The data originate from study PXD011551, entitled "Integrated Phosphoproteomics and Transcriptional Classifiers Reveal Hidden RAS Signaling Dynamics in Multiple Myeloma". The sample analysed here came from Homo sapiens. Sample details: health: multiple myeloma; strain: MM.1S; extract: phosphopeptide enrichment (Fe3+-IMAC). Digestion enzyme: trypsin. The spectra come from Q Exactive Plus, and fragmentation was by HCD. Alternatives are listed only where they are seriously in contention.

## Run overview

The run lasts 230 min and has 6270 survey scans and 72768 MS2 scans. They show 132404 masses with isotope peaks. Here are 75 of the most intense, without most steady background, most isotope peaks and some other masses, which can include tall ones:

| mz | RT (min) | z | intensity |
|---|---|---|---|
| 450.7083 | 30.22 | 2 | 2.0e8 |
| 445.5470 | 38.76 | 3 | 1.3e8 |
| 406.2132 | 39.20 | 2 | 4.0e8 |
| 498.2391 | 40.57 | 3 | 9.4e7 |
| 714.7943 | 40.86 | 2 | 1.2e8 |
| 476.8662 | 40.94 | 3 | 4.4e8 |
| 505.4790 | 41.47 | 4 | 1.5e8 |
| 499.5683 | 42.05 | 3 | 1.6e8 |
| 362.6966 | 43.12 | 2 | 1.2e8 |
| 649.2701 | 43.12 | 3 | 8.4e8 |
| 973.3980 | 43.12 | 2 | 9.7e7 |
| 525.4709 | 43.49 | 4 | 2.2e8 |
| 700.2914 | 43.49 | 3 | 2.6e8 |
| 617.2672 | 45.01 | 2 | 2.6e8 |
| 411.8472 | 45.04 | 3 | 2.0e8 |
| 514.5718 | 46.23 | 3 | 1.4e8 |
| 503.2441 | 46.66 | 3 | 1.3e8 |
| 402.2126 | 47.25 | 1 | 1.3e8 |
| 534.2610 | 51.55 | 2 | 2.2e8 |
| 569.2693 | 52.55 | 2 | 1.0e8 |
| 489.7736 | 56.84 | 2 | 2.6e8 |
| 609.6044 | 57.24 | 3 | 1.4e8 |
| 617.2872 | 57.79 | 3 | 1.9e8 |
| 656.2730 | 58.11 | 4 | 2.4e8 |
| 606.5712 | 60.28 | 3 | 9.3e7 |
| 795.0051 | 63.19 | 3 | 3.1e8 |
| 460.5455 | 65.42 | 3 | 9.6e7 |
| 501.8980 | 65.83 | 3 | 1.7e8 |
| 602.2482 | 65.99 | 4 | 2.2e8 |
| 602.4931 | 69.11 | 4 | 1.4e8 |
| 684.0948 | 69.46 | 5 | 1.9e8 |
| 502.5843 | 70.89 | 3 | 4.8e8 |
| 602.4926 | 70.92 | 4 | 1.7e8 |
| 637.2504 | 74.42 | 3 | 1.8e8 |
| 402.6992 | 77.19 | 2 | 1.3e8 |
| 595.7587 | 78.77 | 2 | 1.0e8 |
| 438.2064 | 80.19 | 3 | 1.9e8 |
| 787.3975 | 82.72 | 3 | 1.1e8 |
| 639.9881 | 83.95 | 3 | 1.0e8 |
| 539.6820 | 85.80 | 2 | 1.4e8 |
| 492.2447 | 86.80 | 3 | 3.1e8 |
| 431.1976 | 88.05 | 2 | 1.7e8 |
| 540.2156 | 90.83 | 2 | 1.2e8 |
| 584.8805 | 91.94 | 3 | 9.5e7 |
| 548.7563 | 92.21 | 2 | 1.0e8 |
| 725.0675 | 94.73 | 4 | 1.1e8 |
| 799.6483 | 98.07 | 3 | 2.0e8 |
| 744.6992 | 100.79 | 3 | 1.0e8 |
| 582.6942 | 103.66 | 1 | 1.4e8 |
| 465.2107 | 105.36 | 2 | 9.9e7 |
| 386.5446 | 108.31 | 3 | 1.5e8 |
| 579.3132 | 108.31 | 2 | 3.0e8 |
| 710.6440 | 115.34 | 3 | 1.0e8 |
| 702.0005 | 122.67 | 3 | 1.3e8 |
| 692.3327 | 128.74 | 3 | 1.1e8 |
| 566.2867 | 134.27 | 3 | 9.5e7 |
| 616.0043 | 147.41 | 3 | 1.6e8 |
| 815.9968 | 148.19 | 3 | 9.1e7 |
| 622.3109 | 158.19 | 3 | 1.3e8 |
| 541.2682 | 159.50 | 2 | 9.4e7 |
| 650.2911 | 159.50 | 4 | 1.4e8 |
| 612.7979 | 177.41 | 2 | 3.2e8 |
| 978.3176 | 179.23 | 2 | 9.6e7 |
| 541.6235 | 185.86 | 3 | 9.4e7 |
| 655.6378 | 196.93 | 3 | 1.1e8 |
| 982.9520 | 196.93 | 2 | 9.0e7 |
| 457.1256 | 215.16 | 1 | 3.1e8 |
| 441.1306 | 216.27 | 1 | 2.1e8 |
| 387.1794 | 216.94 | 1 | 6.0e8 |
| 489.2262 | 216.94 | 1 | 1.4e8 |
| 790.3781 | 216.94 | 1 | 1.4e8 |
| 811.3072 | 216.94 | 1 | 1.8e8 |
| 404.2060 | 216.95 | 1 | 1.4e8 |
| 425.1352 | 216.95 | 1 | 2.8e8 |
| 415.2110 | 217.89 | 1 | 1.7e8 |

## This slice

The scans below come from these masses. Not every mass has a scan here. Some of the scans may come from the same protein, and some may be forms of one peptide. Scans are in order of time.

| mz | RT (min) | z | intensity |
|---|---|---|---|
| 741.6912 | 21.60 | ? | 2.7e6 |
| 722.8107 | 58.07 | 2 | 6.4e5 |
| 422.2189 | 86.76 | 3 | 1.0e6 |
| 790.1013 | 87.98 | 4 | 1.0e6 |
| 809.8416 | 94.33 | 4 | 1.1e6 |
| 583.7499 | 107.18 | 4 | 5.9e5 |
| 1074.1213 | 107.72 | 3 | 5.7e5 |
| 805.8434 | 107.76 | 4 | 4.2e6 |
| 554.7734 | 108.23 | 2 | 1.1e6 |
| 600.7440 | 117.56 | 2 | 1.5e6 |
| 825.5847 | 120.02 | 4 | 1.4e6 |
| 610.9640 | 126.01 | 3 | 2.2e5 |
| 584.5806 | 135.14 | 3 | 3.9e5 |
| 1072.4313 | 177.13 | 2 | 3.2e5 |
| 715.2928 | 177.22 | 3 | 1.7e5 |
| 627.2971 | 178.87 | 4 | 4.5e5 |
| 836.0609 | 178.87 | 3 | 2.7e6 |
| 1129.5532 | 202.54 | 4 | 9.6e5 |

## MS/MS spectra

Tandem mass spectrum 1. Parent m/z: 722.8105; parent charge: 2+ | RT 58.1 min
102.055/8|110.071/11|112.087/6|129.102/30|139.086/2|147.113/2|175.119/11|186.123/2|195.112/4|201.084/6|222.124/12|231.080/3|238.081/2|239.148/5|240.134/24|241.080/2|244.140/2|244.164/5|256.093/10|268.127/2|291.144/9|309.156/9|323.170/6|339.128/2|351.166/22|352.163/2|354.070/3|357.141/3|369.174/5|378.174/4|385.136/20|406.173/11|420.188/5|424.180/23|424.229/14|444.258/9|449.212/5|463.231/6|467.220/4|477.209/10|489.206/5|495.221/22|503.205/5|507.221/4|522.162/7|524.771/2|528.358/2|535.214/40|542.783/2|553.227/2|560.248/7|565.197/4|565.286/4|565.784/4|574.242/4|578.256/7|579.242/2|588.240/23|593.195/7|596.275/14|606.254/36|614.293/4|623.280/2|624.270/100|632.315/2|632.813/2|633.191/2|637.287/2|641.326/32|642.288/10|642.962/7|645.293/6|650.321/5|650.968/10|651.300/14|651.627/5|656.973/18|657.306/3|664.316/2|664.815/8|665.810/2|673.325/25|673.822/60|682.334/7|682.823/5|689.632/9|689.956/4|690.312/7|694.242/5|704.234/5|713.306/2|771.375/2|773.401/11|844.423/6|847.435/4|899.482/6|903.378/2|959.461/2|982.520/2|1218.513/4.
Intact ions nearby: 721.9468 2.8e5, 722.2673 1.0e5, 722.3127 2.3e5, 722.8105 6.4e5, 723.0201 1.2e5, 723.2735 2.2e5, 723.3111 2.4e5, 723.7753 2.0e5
Hits:
  KGSDDAPYS[Phospho]PTAR - high
Ion assignments:
673.822  prec-H3PO4²⁺
773.401  y7-H3PO4
175.119  y1
444.258  y4
112.087  imm R-NH3
844.423  y8-H3PO4
503.205  b5
574.242  b6
186.123  b2
903.378  b9-H3PO4
959.461  y9-H3PO4

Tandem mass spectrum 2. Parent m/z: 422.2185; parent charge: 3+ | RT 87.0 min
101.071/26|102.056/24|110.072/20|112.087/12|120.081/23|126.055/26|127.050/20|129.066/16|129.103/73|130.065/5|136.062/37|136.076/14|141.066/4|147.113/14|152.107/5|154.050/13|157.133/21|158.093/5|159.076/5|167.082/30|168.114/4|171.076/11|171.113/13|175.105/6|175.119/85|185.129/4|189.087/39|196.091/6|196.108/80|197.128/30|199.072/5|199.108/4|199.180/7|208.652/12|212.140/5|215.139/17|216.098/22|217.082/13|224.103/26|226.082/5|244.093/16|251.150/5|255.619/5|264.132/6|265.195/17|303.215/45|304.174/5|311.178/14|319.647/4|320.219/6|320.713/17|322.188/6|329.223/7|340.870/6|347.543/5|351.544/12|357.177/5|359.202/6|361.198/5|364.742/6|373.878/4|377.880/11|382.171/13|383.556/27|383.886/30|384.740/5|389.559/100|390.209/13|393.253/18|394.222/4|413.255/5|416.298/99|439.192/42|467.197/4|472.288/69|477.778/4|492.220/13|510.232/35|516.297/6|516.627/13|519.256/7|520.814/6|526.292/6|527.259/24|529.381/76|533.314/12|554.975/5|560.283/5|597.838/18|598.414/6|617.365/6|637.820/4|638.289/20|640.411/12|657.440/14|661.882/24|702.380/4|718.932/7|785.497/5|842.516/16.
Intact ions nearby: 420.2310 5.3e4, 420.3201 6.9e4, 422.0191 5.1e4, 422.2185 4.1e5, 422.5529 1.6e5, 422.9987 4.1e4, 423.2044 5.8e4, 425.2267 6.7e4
Hits:
  GS[Phospho]PTGGAQLLKR - very high
Ion assignments:
389.559  prec-H3PO4³⁺
416.298  y3
175.119  y1
529.381  y4
472.288  y9²⁺
303.215  y2
439.192  b6-H3PO4
510.232  b7-H3PO4
224.103  b3-H3PO4
101.071  imm Q
216.098  internal TGG
127.050  b2-H3PO4
638.289  b8-H3PO4
393.253  y7²⁺
265.195  y4²⁺
320.713  y5-NH3²⁺
129.066  internal GA
842.516  y8
657.440  y5
171.113  internal PT-CO
382.171  b5-H3PO4
640.411  y5-NH3
208.652  y3²⁺
112.087  imm R-NH3
329.223  y5²⁺
364.742  y6²⁺
520.814  y10²⁺
347.543  y10³⁺
785.497  y7
158.093  y1-NH3
384.740  y7-NH3²⁺
413.255  y8-NH3²⁺
159.076  internal TG
141.066  internal TG-H2O
199.108  internal PT

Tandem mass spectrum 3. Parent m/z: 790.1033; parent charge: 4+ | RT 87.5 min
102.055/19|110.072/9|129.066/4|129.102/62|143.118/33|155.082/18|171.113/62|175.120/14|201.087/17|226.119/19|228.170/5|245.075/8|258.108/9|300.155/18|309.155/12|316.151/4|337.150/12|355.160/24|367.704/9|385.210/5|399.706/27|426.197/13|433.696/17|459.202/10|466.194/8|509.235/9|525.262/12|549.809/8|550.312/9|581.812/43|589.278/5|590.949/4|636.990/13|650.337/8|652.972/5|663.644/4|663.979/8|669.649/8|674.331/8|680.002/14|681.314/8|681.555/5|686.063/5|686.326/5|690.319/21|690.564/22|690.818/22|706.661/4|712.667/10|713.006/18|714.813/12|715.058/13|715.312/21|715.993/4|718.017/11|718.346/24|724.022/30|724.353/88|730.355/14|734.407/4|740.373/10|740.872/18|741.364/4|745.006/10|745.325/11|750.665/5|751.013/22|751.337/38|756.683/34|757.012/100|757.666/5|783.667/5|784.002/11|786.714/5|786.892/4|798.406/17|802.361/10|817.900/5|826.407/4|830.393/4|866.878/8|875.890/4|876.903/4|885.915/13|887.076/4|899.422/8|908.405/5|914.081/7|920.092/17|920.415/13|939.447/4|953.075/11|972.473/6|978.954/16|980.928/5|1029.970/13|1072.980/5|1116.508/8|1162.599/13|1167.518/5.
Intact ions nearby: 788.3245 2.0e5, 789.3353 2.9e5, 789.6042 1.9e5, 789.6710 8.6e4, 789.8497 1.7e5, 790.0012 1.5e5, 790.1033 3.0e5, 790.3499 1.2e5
Hits:
  VAEPGAEATSSTGEES[Phospho]GSEHPPAVPM[Oxidation]HNKR with an M+2 precursor - moderate
  VAEPGAEATSSTGEESGS[Phospho]EHPPAVPM[Oxidation]HNKR with an M+2 precursor - very low
Ion assignments (first sequence):
171.113  b2
581.812  y10²⁺
143.118  a2
399.706  y6²⁺
355.160  internal AEPG
715.312  y27⁴⁺ 13C2
102.055  imm E
226.119  internal PGA
300.155  b3
798.406  y6
978.954  y18-H3PO4²⁺
175.120  y1
885.915  y16-H3PO4²⁺
715.058  y27⁴⁺ 13C
426.197  internal PGAEA
1162.599  y10
525.262  b6
714.813  y27⁴⁺
258.108  internal GAE
550.312  y10-CH4SO²⁺ 13C
110.072  imm H
367.704  y6-CH4SO²⁺
650.337  y11²⁺
549.809  y10-CH4SO²⁺
1116.508  y21-H3PO4²⁺
1072.980  y20-H3PO4²⁺
826.407  b9
786.892  y14²⁺
734.407  y6-CH4SO

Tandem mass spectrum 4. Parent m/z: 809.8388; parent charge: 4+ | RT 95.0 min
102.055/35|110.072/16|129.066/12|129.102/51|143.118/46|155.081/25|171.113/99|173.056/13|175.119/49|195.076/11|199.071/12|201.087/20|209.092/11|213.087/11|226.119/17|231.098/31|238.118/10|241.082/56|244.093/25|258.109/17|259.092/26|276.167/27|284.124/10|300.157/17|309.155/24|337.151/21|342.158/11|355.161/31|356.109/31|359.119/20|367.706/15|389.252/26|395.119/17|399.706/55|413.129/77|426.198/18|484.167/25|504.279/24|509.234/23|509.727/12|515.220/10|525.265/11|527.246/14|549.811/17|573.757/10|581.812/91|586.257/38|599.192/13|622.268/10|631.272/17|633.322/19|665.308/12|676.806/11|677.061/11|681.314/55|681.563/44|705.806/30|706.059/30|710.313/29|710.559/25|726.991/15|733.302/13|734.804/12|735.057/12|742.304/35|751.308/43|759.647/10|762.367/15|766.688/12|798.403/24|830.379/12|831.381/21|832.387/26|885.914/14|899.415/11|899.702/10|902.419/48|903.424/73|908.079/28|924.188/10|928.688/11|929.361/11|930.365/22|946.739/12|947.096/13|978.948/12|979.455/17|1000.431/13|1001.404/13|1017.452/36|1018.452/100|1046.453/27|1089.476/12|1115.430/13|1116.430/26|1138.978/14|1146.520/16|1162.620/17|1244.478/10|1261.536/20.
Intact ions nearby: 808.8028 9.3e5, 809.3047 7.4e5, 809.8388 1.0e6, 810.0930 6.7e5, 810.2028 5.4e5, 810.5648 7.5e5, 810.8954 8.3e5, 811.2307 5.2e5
Hits:
  VAEPGAEATS[Phospho]STGEES[Phospho]GSEHPPAVPM[Oxidation]HNKR with an M+1 precursor - very low
  VAEPGAEATSS[Phospho]TGEES[Phospho]GSEHPPAVPM[Oxidation]HNKR with an M+1 precursor - very low
  VAEPGAEATS[Phospho]STGEESGS[Phospho]EHPPAVPM[Oxidation]HNKR with an M+1 precursor - very low
  VAEPGAEATSS[Phospho]TGEESGS[Phospho]EHPPAVPM[Oxidation]HNKR with an M+1 precursor - very low
Ion assignments (first sequence):
171.113  b2
581.812  y10²⁺
399.706  y6²⁺
175.119  y1
143.118  a2
102.055  imm E
798.403  y6
300.157  b3
1162.620  y10
549.811  y10-CH4SO²⁺
979.455  y18-H3PO4²⁺ 13C
110.072  imm H
367.706  y6-CH4SO²⁺
885.914  y16-H3PO4²⁺
978.948  y18-H3PO4²⁺
734.804  y27⁴⁺
735.057  y27⁴⁺ 13C
525.265  b6

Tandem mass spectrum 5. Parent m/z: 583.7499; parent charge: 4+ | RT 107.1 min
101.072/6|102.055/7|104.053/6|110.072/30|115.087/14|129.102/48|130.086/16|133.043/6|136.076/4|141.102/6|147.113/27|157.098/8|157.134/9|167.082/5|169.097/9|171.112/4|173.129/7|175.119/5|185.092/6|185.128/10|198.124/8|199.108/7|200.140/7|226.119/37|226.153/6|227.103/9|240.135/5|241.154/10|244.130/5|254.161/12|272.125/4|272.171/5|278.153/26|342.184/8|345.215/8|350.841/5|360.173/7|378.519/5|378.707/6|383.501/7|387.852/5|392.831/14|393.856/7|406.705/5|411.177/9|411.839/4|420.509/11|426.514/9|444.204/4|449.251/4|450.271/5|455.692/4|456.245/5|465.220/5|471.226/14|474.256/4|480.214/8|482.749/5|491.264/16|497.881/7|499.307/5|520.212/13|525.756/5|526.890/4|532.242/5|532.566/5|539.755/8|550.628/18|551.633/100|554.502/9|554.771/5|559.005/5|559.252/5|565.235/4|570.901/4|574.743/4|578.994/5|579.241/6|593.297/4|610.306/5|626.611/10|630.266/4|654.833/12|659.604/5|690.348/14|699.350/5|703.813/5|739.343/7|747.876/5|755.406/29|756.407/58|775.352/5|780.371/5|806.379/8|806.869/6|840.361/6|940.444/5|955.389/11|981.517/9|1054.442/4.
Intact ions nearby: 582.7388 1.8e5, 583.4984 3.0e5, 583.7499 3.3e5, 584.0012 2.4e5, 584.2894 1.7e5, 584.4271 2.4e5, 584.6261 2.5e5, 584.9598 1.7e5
Hits:
  RRVS[Phospho]SDEEHTVDSC[Carbamidomethyl]ISDMK with an M+1 precursor - low
  RRVSS[Phospho]DEEHTVDSC[Carbamidomethyl]ISDMK with an M+1 precursor - low
Ion assignments (first sequence):
129.102  y1-H2O
110.072  imm H
147.113  y1
278.153  y2
130.086  y1-NH3
392.831  b9³⁺
471.226  b8-H3PO4²⁺
520.212  b8²⁺
955.389  y8
241.154  b4-H3PO4²⁺
426.514  b10³⁺
480.214  y4
342.184  b6-H3PO4²⁺
539.755  b9-H3PO4²⁺
102.055  imm E
497.881  b12³⁺
133.043  imm C(cam)
579.241  prec-NH3⁴⁺
104.053  imm M
840.361  y7
559.005  prec-H3PO4⁴⁺
578.994  prec-H2O⁴⁺
559.252  prec-H3PO4⁴⁺ 13C
406.705  b7-H3PO4²⁺
593.297  y5
526.890  b13³⁺
630.266  b10-H2O²⁺
455.692  b7²⁺

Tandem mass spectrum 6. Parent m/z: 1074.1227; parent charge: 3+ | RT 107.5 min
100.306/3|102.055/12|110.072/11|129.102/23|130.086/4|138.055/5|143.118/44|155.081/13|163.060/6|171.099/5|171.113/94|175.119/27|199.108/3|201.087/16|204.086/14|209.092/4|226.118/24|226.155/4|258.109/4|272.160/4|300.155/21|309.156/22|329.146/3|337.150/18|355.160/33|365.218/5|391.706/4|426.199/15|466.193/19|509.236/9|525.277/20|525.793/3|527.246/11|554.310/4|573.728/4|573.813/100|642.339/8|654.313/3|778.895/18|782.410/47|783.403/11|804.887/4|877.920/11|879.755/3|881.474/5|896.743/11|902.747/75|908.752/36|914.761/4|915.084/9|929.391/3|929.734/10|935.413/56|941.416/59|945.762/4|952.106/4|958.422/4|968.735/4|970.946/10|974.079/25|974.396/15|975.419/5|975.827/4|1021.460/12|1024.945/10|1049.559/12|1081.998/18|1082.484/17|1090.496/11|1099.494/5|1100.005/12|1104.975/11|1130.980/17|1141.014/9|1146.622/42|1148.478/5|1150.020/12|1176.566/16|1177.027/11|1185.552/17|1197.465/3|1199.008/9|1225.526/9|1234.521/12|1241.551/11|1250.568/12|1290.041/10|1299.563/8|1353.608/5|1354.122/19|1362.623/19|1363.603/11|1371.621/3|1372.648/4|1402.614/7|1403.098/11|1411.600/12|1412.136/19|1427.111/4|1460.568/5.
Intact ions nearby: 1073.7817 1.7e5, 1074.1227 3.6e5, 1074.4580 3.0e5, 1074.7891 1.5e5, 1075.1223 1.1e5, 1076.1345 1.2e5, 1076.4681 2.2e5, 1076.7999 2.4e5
Hits:
  VAEPGAEATSS[Phospho]TGEES[Phospho]GSEHPPAVPMHNKR with an M+1 precursor - low
  VAEPGAEATSST[Phospho]GEES[Phospho]GSEHPPAVPMHNKR with an M+1 precursor - very low
  VAEPGAEATS[Phospho]STGEES[Phospho]GSEHPPAVPMHNKR with an M+1 precursor - very low
  VAEPGAEATSS[Phospho]TGEESGS[Phospho]EHPPAVPMHNKR with an M+1 precursor - very low
Ion assignments (first sequence):
573.813  y10²⁺
171.113  b2
782.410  y6
143.118  a2
1146.622  y10
355.160  internal AEPG
175.119  y1
226.118  internal PGA
300.155  b3
525.277  y9²⁺
778.895  y14²⁺
426.199  internal PGAEA
102.055  imm E
1049.559  y9
1234.521  y23-H3PO4²⁺
1021.460  y19-H3PO4²⁺
1411.600  y27-H3PO4²⁺
527.246  internal PGAEAT
1403.098  y26-H2O²⁺
110.072  imm H
877.920  y16-H3PO4²⁺
1104.975  y20-H3PO4²⁺
970.946  y18-H3PO4²⁺
1199.008  y22-H3PO4²⁺
642.339  y11²⁺
365.218  internal PPAV
1148.478  y21-H3PO4²⁺
881.474  y7
272.160  a3
391.706  y6²⁺
554.310  y4
258.109  internal GAE
329.146  internal GAEA
1197.465  y21²⁺
654.313  b7

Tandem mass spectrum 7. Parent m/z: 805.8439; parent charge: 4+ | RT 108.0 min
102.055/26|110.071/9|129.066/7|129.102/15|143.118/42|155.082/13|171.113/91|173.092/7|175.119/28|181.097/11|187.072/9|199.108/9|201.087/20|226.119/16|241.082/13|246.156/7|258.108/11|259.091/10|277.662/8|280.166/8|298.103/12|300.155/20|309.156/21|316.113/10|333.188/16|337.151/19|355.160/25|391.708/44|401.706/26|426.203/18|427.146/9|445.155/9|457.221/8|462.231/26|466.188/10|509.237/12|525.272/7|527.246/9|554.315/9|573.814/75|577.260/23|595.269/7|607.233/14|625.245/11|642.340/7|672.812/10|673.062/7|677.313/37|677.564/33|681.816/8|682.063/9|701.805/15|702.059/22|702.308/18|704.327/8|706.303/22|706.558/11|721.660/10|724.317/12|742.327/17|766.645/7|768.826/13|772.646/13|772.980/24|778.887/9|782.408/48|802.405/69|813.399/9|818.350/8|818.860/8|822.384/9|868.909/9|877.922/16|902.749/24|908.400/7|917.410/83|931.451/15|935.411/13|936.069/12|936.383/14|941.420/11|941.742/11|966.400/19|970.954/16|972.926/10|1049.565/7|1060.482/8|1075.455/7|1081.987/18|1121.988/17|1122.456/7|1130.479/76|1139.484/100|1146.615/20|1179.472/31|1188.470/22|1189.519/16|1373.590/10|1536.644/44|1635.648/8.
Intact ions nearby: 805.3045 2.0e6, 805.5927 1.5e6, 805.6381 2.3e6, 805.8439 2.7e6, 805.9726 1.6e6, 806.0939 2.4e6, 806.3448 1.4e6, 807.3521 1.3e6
Hits:
  VAEPGAEATS[Phospho]STGEES[Phospho]GSEHPPAVPMHNKR with an M+1 precursor - very low
  VAEPGAEATSS[Phospho]TGEES[Phospho]GSEHPPAVPMHNKR with an M+1 precursor - very low
  VAEPGAEAT[Phospho]SSTGEES[Phospho]GSEHPPAVPMHNKR with an M+1 precursor - very low
  VAEPGAEATSST[Phospho]GEES[Phospho]GSEHPPAVPMHNKR with an M+1 precursor - very low
Ion assignments (first sequence):
171.113  b2
573.814  y10²⁺
782.408  y6
391.708  y6²⁺
143.118  a2
175.119  y1
102.055  imm E
355.160  internal AEPG
1188.470  y21-H2O²⁺
1146.615  y10
300.155  b3
226.119  internal PGA
970.954  y18-H3PO4²⁺
877.922  y16-H3PO4²⁺
298.103  internal GEE-H2O
258.108  internal GAE
316.113  internal GEE
110.071  imm H
778.887  y14²⁺
527.246  internal PGAEAT
554.315  y4
813.399  y15-H3PO4²⁺
277.662  y4²⁺
1049.565  y9
642.340  y11²⁺
525.272  b6

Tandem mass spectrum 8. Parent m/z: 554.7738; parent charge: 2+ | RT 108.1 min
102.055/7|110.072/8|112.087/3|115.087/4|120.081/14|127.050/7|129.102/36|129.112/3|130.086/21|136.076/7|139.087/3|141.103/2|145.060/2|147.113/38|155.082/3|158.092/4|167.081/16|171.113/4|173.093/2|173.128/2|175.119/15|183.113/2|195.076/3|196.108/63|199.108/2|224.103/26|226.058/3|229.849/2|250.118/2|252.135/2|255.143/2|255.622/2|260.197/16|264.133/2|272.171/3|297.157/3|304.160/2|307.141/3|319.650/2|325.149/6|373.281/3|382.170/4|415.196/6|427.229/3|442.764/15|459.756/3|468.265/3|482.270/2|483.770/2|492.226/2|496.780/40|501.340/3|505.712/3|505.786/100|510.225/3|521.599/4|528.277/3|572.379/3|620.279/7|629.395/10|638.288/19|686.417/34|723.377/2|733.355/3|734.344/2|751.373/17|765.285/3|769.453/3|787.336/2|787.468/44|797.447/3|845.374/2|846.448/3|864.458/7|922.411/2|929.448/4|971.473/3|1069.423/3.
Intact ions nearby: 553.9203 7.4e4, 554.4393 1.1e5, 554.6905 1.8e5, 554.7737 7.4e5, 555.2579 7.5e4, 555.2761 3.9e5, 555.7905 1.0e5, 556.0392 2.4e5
Relative to scan 2, the neutral mass is about 156.10 Da lighter. Moved by the same mass: scan 2's y2 to 147.113 (y1 here), y3 to 260.197 (y2 here), y4 to 373.281 (y3 here), y5 to 501.340 (y4 here), y7 to 629.395 (y6 here).
Hits:
  GS[Phospho]PTGGAQLLK - very high
Ion assignments:
505.786  prec-H3PO4²⁺
787.468  y8
147.113  y1
129.102  y1-H2O
686.417  y7
224.103  b3-H3PO4
130.086  y1-NH3
638.288  b8-H3PO4
751.373  b9-H3PO4
260.197  y2
442.764  y9²⁺
629.395  y6
127.050  b2-H3PO4
864.458  b10-H3PO4
325.149  b4-H3PO4
382.170  b5-H3PO4
171.113  internal PT-CO
373.281  y3
501.340  y4
572.379  y5
769.453  y8-H2O
199.108  internal PT

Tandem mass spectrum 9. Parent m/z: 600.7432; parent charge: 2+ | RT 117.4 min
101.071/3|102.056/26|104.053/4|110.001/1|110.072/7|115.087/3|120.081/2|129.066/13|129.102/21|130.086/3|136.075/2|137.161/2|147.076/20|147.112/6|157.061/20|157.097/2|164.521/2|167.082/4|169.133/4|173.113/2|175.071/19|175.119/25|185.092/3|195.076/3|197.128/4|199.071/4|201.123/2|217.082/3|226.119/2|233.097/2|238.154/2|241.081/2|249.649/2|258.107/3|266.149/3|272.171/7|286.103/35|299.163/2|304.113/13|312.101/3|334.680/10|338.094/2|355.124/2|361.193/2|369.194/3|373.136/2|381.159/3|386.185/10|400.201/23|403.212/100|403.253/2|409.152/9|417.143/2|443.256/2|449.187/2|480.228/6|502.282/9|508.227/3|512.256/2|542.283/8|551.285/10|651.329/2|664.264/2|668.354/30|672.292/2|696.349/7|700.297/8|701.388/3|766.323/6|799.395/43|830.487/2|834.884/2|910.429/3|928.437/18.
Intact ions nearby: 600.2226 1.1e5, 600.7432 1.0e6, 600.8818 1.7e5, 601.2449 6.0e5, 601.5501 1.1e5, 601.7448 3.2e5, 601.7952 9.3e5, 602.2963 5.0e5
Hits:
  SSEMS[Phospho]PVPMR - very high
Ion assignments:
403.212  y3
799.395  y7-H3PO4
286.103  b3-H2O
668.354  y6-H3PO4
102.056  imm E
175.119  y1
400.201  y7-H3PO4²⁺
157.061  b2-H2O
147.076  a2
175.071  b2
928.437  y8-H3PO4
304.113  b3
334.680  y6-H3PO4²⁺
386.185  y3-NH3
502.282  y4
700.297  b7-H3PO4
766.323  y6
197.128  internal PV
104.053  imm M
199.071  internal SE-H2O
169.133  internal PV-CO
217.082  internal SE
449.187  y7²⁺
417.143  b4-H2O

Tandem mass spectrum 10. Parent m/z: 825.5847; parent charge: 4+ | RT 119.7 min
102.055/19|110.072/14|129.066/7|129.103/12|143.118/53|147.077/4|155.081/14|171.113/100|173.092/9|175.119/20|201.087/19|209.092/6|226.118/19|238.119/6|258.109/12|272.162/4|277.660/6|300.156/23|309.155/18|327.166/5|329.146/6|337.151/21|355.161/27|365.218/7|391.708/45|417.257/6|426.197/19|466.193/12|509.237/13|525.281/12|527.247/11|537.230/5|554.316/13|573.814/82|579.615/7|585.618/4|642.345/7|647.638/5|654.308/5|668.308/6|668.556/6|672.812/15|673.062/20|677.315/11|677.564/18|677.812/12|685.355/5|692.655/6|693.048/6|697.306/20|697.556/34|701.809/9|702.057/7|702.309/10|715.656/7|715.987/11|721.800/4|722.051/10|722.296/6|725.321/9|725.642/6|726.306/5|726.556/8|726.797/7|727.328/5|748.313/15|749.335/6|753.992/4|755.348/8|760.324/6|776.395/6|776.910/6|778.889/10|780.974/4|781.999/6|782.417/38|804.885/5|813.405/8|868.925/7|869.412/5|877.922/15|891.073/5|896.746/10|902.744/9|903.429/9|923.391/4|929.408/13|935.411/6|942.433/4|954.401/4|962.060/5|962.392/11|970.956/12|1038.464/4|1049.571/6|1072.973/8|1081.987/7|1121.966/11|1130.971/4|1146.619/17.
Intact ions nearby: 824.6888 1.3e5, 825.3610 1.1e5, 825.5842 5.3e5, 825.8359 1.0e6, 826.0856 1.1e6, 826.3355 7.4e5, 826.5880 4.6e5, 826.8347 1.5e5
Hits:
  VAEPGAEATS[Phospho]S[Phospho]TGEES[Phospho]GSEHPPAVPMHNKR - very low
  VAEPGAEAT[Phospho]S[Phospho]STGEES[Phospho]GSEHPPAVPMHNKR - very low
  VAEPGAEAT[Phospho]SS[Phospho]TGEES[Phospho]GSEHPPAVPMHNKR - very low
  VAEPGAEATS[Phospho]ST[Phospho]GEES[Phospho]GSEHPPAVPMHNKR - very low
Ion assignments (first sequence):
171.113  b2
573.814  y10²⁺
143.118  a2
391.708  y6²⁺
355.161  internal AEPG
300.156  b3
175.119  y1
102.055  imm E
201.087  internal AE
226.118  internal PGA
426.197  internal PGAEA
1146.619  y10
877.922  y16-H3PO4²⁺
155.081  internal PG
110.072  imm H
554.316  y4
970.956  y18-H3PO4²⁺
258.109  internal GAE
527.247  internal PGAEAT
778.889  y14²⁺
173.092  internal AT
813.405  y15-H3PO4²⁺
129.066  internal GA
365.218  internal PPAV
642.345  y11²⁺
329.146  internal GAEA
277.660  y4²⁺
1049.571  y9
417.257  y3
685.355  y5
654.308  b7
272.162  a3

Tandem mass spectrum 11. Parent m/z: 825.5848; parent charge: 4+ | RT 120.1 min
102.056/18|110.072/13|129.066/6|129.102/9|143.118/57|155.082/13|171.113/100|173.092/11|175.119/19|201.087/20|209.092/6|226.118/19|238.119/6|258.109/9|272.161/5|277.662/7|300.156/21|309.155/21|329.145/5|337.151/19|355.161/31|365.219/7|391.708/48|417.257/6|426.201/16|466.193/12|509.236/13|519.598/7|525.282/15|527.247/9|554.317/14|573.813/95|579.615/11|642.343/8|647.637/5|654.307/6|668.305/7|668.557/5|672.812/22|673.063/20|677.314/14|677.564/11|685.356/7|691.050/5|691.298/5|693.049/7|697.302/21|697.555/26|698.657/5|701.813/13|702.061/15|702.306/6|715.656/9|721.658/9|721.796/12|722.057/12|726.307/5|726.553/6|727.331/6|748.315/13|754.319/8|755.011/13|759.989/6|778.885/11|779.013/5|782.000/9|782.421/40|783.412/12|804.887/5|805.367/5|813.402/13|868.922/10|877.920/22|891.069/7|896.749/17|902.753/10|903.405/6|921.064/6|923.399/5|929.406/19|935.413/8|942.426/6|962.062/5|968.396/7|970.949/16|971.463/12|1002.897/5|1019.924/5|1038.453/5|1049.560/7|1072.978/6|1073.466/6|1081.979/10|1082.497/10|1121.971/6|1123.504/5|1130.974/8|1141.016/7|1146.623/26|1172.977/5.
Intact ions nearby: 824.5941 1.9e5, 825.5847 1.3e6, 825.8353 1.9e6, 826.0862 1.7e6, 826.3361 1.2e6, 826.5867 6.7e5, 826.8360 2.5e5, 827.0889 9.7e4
Hits:
  VAEPGAEATS[Phospho]S[Phospho]TGEES[Phospho]GSEHPPAVPMHNKR - very low
  VAEPGAEAT[Phospho]S[Phospho]STGEES[Phospho]GSEHPPAVPMHNKR - very low
  VAEPGAEATS[Phospho]ST[Phospho]GEES[Phospho]GSEHPPAVPMHNKR - very low
  VAEPGAEAT[Phospho]SS[Phospho]TGEES[Phospho]GSEHPPAVPMHNKR - very low
Ion assignments (first sequence):
171.113  b2
573.813  y10²⁺
143.118  a2
391.708  y6²⁺
355.161  internal AEPG
1146.623  y10
877.920  y16-H3PO4²⁺
300.156  b3
201.087  internal AE
175.119  y1
226.118  internal PGA
102.056  imm E
426.201  internal PGAEA
970.949  y18-H3PO4²⁺
525.282  y9²⁺
554.317  y4
155.082  internal PG
813.402  y15-H3PO4²⁺
110.072  imm H
778.885  y14²⁺
173.092  internal AT
527.247  internal PGAEAT
258.109  internal GAE
642.343  y11²⁺
519.598  y14³⁺
365.219  internal PPAV
1049.560  y9
277.662  y4²⁺
685.356  y5
417.257  y3
654.307  b7
129.066  internal GA
272.161  a3
329.145  internal GAEA

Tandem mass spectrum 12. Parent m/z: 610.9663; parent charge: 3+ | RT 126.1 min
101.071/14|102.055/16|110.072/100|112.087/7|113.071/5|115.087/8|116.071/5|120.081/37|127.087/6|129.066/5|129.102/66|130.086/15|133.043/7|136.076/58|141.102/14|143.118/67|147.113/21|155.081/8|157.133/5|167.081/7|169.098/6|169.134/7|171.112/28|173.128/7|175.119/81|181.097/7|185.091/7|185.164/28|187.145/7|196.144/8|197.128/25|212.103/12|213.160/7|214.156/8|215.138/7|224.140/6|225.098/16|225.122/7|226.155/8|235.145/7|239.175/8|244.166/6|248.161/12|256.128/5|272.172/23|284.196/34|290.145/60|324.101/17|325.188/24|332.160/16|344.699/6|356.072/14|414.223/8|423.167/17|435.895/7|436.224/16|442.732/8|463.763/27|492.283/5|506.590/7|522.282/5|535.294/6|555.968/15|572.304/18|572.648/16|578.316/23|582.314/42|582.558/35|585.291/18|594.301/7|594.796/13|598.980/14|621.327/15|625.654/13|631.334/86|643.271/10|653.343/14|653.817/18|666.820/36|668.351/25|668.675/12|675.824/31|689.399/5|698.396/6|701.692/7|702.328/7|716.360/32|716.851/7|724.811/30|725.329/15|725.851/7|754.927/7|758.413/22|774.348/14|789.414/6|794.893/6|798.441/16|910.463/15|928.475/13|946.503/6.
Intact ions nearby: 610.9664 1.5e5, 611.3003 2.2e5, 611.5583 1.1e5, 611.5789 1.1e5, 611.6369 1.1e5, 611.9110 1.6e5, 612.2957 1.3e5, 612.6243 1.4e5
Hits:
  GLIVYC[Carbamidomethyl]VTS[Phospho]PKKDDR - very high
Ion assignments:
175.119  y1
143.118  a2
290.145  y2
136.076  imm Y
284.196  b3
675.824  y11-H3PO4²⁺
724.811  y11²⁺
171.112  b2
758.413  y6
423.167  internal VYC[Carbamidomethyl]
774.348  y12²⁺
928.475  y8-H3PO4
414.223  y7-H3PO4²⁺
112.087  imm R-NH3
133.043  imm C(cam)

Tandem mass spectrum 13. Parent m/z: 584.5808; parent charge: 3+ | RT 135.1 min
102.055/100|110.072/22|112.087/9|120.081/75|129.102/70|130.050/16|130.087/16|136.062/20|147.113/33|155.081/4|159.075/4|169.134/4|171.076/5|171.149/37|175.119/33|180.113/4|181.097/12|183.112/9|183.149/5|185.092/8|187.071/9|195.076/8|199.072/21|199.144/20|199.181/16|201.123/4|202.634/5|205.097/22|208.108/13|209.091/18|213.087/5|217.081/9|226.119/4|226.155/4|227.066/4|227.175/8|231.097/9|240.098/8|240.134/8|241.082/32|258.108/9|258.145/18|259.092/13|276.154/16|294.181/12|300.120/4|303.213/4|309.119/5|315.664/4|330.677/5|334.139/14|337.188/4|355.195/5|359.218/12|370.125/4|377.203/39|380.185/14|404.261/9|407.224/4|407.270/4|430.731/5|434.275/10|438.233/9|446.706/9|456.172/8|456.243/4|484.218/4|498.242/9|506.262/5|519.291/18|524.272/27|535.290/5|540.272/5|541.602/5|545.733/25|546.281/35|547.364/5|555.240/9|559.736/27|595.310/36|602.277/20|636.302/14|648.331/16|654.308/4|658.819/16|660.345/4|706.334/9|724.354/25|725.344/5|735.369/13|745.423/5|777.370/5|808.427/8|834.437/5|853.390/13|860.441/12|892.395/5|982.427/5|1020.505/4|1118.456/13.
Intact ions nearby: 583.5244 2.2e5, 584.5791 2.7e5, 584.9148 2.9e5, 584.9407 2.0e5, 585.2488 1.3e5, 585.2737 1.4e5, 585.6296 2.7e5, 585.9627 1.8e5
Hits:
  VVSS[Phospho]TSEEEEAFTEK - very low
  VVS[Phospho]STSEEEEAFTEK - very low
  VVSSTS[Phospho]EEEEAFTEK - very low
  VVSST[Phospho]SEEEEAFTEK - very low
Ion assignments (first sequence):
102.055  imm E
120.081  imm F
129.102  y1-H2O
377.203  y3
171.149  a2
595.310  y5
147.113  y1
524.272  y4
724.354  y6
199.144  b2
258.145  y2-H2O
276.154  y2
130.087  y1-NH3
853.390  y7
706.334  y6-H2O
506.262  y4-H2O
355.195  b4-H3PO4
982.427  y8
456.243  b5-H3PO4

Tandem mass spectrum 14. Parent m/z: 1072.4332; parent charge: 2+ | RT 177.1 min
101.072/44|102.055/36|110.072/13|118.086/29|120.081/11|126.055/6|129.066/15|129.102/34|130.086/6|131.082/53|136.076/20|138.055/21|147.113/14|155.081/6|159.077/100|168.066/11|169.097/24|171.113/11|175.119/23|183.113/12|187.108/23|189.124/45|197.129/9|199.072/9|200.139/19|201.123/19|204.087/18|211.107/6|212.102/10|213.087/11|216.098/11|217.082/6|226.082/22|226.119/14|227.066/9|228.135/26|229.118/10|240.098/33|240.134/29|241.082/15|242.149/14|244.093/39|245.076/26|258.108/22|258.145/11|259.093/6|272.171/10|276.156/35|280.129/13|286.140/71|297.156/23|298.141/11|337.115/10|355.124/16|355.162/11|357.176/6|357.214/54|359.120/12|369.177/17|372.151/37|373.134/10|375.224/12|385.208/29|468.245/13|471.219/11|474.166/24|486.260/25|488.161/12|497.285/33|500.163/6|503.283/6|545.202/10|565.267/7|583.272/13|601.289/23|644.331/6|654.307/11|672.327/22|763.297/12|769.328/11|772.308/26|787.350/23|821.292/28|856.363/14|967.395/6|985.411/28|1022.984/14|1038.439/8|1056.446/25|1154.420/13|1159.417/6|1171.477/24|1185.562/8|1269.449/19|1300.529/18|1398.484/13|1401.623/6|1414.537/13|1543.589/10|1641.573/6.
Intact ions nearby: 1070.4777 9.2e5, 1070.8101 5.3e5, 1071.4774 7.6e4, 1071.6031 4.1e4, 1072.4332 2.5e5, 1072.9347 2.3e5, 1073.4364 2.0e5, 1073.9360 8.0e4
Hits:
  LGDVTDADS[Phospho]EADENEQVSAV - very high
Ion assignments:
286.140  b3
357.214  y4-H2O
189.124  y2
101.072  imm Q
372.151  internal NEQ
102.055  imm E
276.156  y3
118.086  y1
385.208  b4
985.411  b10-H3PO4
486.260  b5
1056.446  b11-H3PO4
1171.477  b12-H3PO4
601.289  b6
787.350  b8
672.327  b7
1269.449  b12
1300.529  b13-H3PO4
355.124  internal ENE-H2O
856.363  b9-H3PO4
1398.484  b13
468.245  b5-H2O
583.272  b6-H2O
1154.420  b11
375.224  y4
359.120  internal DEN
488.161  internal DENE
654.307  b7-H2O
471.219  internal NEQV
171.113  b2
258.145  a3
769.328  b8-H2O
373.134  internal ENE
1543.589  y14
357.176  internal EQV
503.283  y5
1641.573  b15

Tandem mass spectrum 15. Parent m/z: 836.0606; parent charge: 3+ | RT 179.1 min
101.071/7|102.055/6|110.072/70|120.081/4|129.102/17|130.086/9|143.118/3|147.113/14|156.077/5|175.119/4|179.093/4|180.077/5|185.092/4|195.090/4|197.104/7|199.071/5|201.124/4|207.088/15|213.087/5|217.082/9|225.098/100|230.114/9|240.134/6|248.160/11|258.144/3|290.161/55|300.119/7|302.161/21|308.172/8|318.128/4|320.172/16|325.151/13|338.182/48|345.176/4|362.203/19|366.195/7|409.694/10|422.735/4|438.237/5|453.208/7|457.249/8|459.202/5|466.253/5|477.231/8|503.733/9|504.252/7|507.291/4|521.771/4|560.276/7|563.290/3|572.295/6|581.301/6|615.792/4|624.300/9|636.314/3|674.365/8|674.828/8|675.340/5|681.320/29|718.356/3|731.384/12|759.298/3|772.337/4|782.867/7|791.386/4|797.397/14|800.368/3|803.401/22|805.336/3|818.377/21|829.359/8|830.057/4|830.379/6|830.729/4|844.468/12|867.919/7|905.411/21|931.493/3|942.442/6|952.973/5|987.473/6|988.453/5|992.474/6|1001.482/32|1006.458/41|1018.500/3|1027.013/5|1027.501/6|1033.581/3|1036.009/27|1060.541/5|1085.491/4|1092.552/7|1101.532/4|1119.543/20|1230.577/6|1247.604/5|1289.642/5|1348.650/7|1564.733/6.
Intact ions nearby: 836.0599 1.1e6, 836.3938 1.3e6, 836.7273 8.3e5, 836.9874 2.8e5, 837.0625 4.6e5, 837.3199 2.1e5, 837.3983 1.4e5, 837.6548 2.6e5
Hits:
  HSLPS[Phospho]GLGLSETQITSHGFDNTK - very high
Ion assignments:
225.098  b2
110.072  imm H
338.182  b3
1006.458  y9
681.320  y6
1036.009  y20-H3PO4²⁺
803.401  prec-H3PO4³⁺
905.411  y8
818.377  y7
1119.543  y10
362.203  y3
129.102  y1-H2O
320.172  b3-H2O
207.088  b2-H2O
147.113  y1
731.384  b8-H3PO4
844.468  b9-H3PO4
248.160  y2
409.694  y7²⁺
130.086  y1-NH3
230.114  y4-H2O²⁺
503.733  y9²⁺
624.300  y5
217.082  internal SE
477.231  y4
674.365  b7-H3PO4
829.359  b8
674.828  y12²⁺
782.867  y14²⁺
504.252  b5-H3PO4
560.276  y10²⁺
867.919  y16²⁺
101.071  imm Q
366.195  b8-H3PO4²⁺
197.104  a2
300.119  internal SET-H2O
1348.650  y12
453.208  y8²⁺
1092.552  y21-H3PO4²⁺
1230.577  y11-NH3
830.379  prec-NH3³⁺
1564.733  y14
102.055  imm E
942.442  b9
581.301  b12-H3PO4²⁺
987.473  y19-H3PO4²⁺
240.134  internal GLS-H2O
199.071  internal SE-H2O
952.973  y18²⁺
988.453  y9-H2O
1289.642  b13-H3PO4
1247.604  y11
466.253  b10-H3PO4²⁺
1060.541  b11-H3PO4
201.124  internal SL
772.337  b7
830.057  prec-H2O³⁺
615.792  y11-NH3²⁺
345.176  y3-NH3
120.081  imm F
422.735  b9-H3PO4²⁺
318.128  internal SET
1101.532  y10-H2O
258.144  internal GLS
931.493  b10-H3PO4
800.368  y7-H2O

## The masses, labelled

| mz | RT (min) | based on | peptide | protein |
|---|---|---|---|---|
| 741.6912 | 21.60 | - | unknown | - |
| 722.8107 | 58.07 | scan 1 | KGSDDAPYS[Phospho]PTAR | PHF2 |
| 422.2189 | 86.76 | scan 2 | GS[Phospho]PTGGAQLLKR | RRP1B |
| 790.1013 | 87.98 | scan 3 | VAEPGAEATSSTGEES[Phospho]GSEHPPAVPM[Oxidation]HNKR with an M+2 precursor (site uncertain) | RRP1B |
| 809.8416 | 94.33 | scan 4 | VAEPGAEATS[Phospho]STGEES[Phospho]GSEHPPAVPM[Oxidation]HNKR with an M+1 precursor (only a guess) | RRP1B, if the peptide is right |
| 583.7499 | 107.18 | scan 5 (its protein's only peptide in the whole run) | RRVS[Phospho]SDEEHTVDSC[Carbamidomethyl]ISDMK with an M+1 precursor (site uncertain) | USP34 (rests on one peptide) |
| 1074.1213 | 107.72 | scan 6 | VAEPGAEATSS[Phospho]TGEES[Phospho]GSEHPPAVPMHNKR with an M+1 precursor (site uncertain) | RRP1B |
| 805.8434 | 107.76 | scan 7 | VAEPGAEATS[Phospho]STGEES[Phospho]GSEHPPAVPMHNKR with an M+1 precursor (only a guess) | RRP1B, if the peptide is right |
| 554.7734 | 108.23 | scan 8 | GS[Phospho]PTGGAQLLK | RRP1B |
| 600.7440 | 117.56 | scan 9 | SSEMS[Phospho]PVPMR | RAPGEF6 |
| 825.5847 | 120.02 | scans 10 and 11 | VAEPGAEATS[Phospho]S[Phospho]TGEES[Phospho]GSEHPPAVPMHNKR (only a guess) | RRP1B, if the peptide is right |
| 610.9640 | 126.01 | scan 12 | GLIVYC[Carbamidomethyl]VTS[Phospho]PKKDDR | RAPGEF6 |
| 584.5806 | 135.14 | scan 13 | VVSS[Phospho]TSEEEEAFTEK (site uncertain) | OXR1 |
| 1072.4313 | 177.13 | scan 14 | LGDVTDADS[Phospho]EADENEQVSAV | RAPGEF6 |
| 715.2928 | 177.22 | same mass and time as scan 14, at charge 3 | LGDVTDADS[Phospho]EADENEQVSAV | RAPGEF6 |
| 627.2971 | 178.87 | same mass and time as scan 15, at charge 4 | HSLPS[Phospho]GLGLSETQITSHGFDNTK | ARFIP1 |
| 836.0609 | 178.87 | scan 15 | HSLPS[Phospho]GLGLSETQITSHGFDNTK | ARFIP1 |
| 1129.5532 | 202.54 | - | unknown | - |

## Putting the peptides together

- Scans 2, 3, 6 and 8: 3 peptides of Ribosomal RNA processing protein 1 homolog B (RRP1B, Q14684). These scans cover residues 443-472 and 512-523 of its 758 residues. Scans 4, 7, 10 and 11 may belong here too.
- Scans 9, 12 and 14: 3 peptides of Rap guanine nucleotide exchange factor 6 (RAPGEF6, Q8TEU7). These scans cover residues 1153-1162, 1486-1500 and 1582-1601 of its 1601 residues.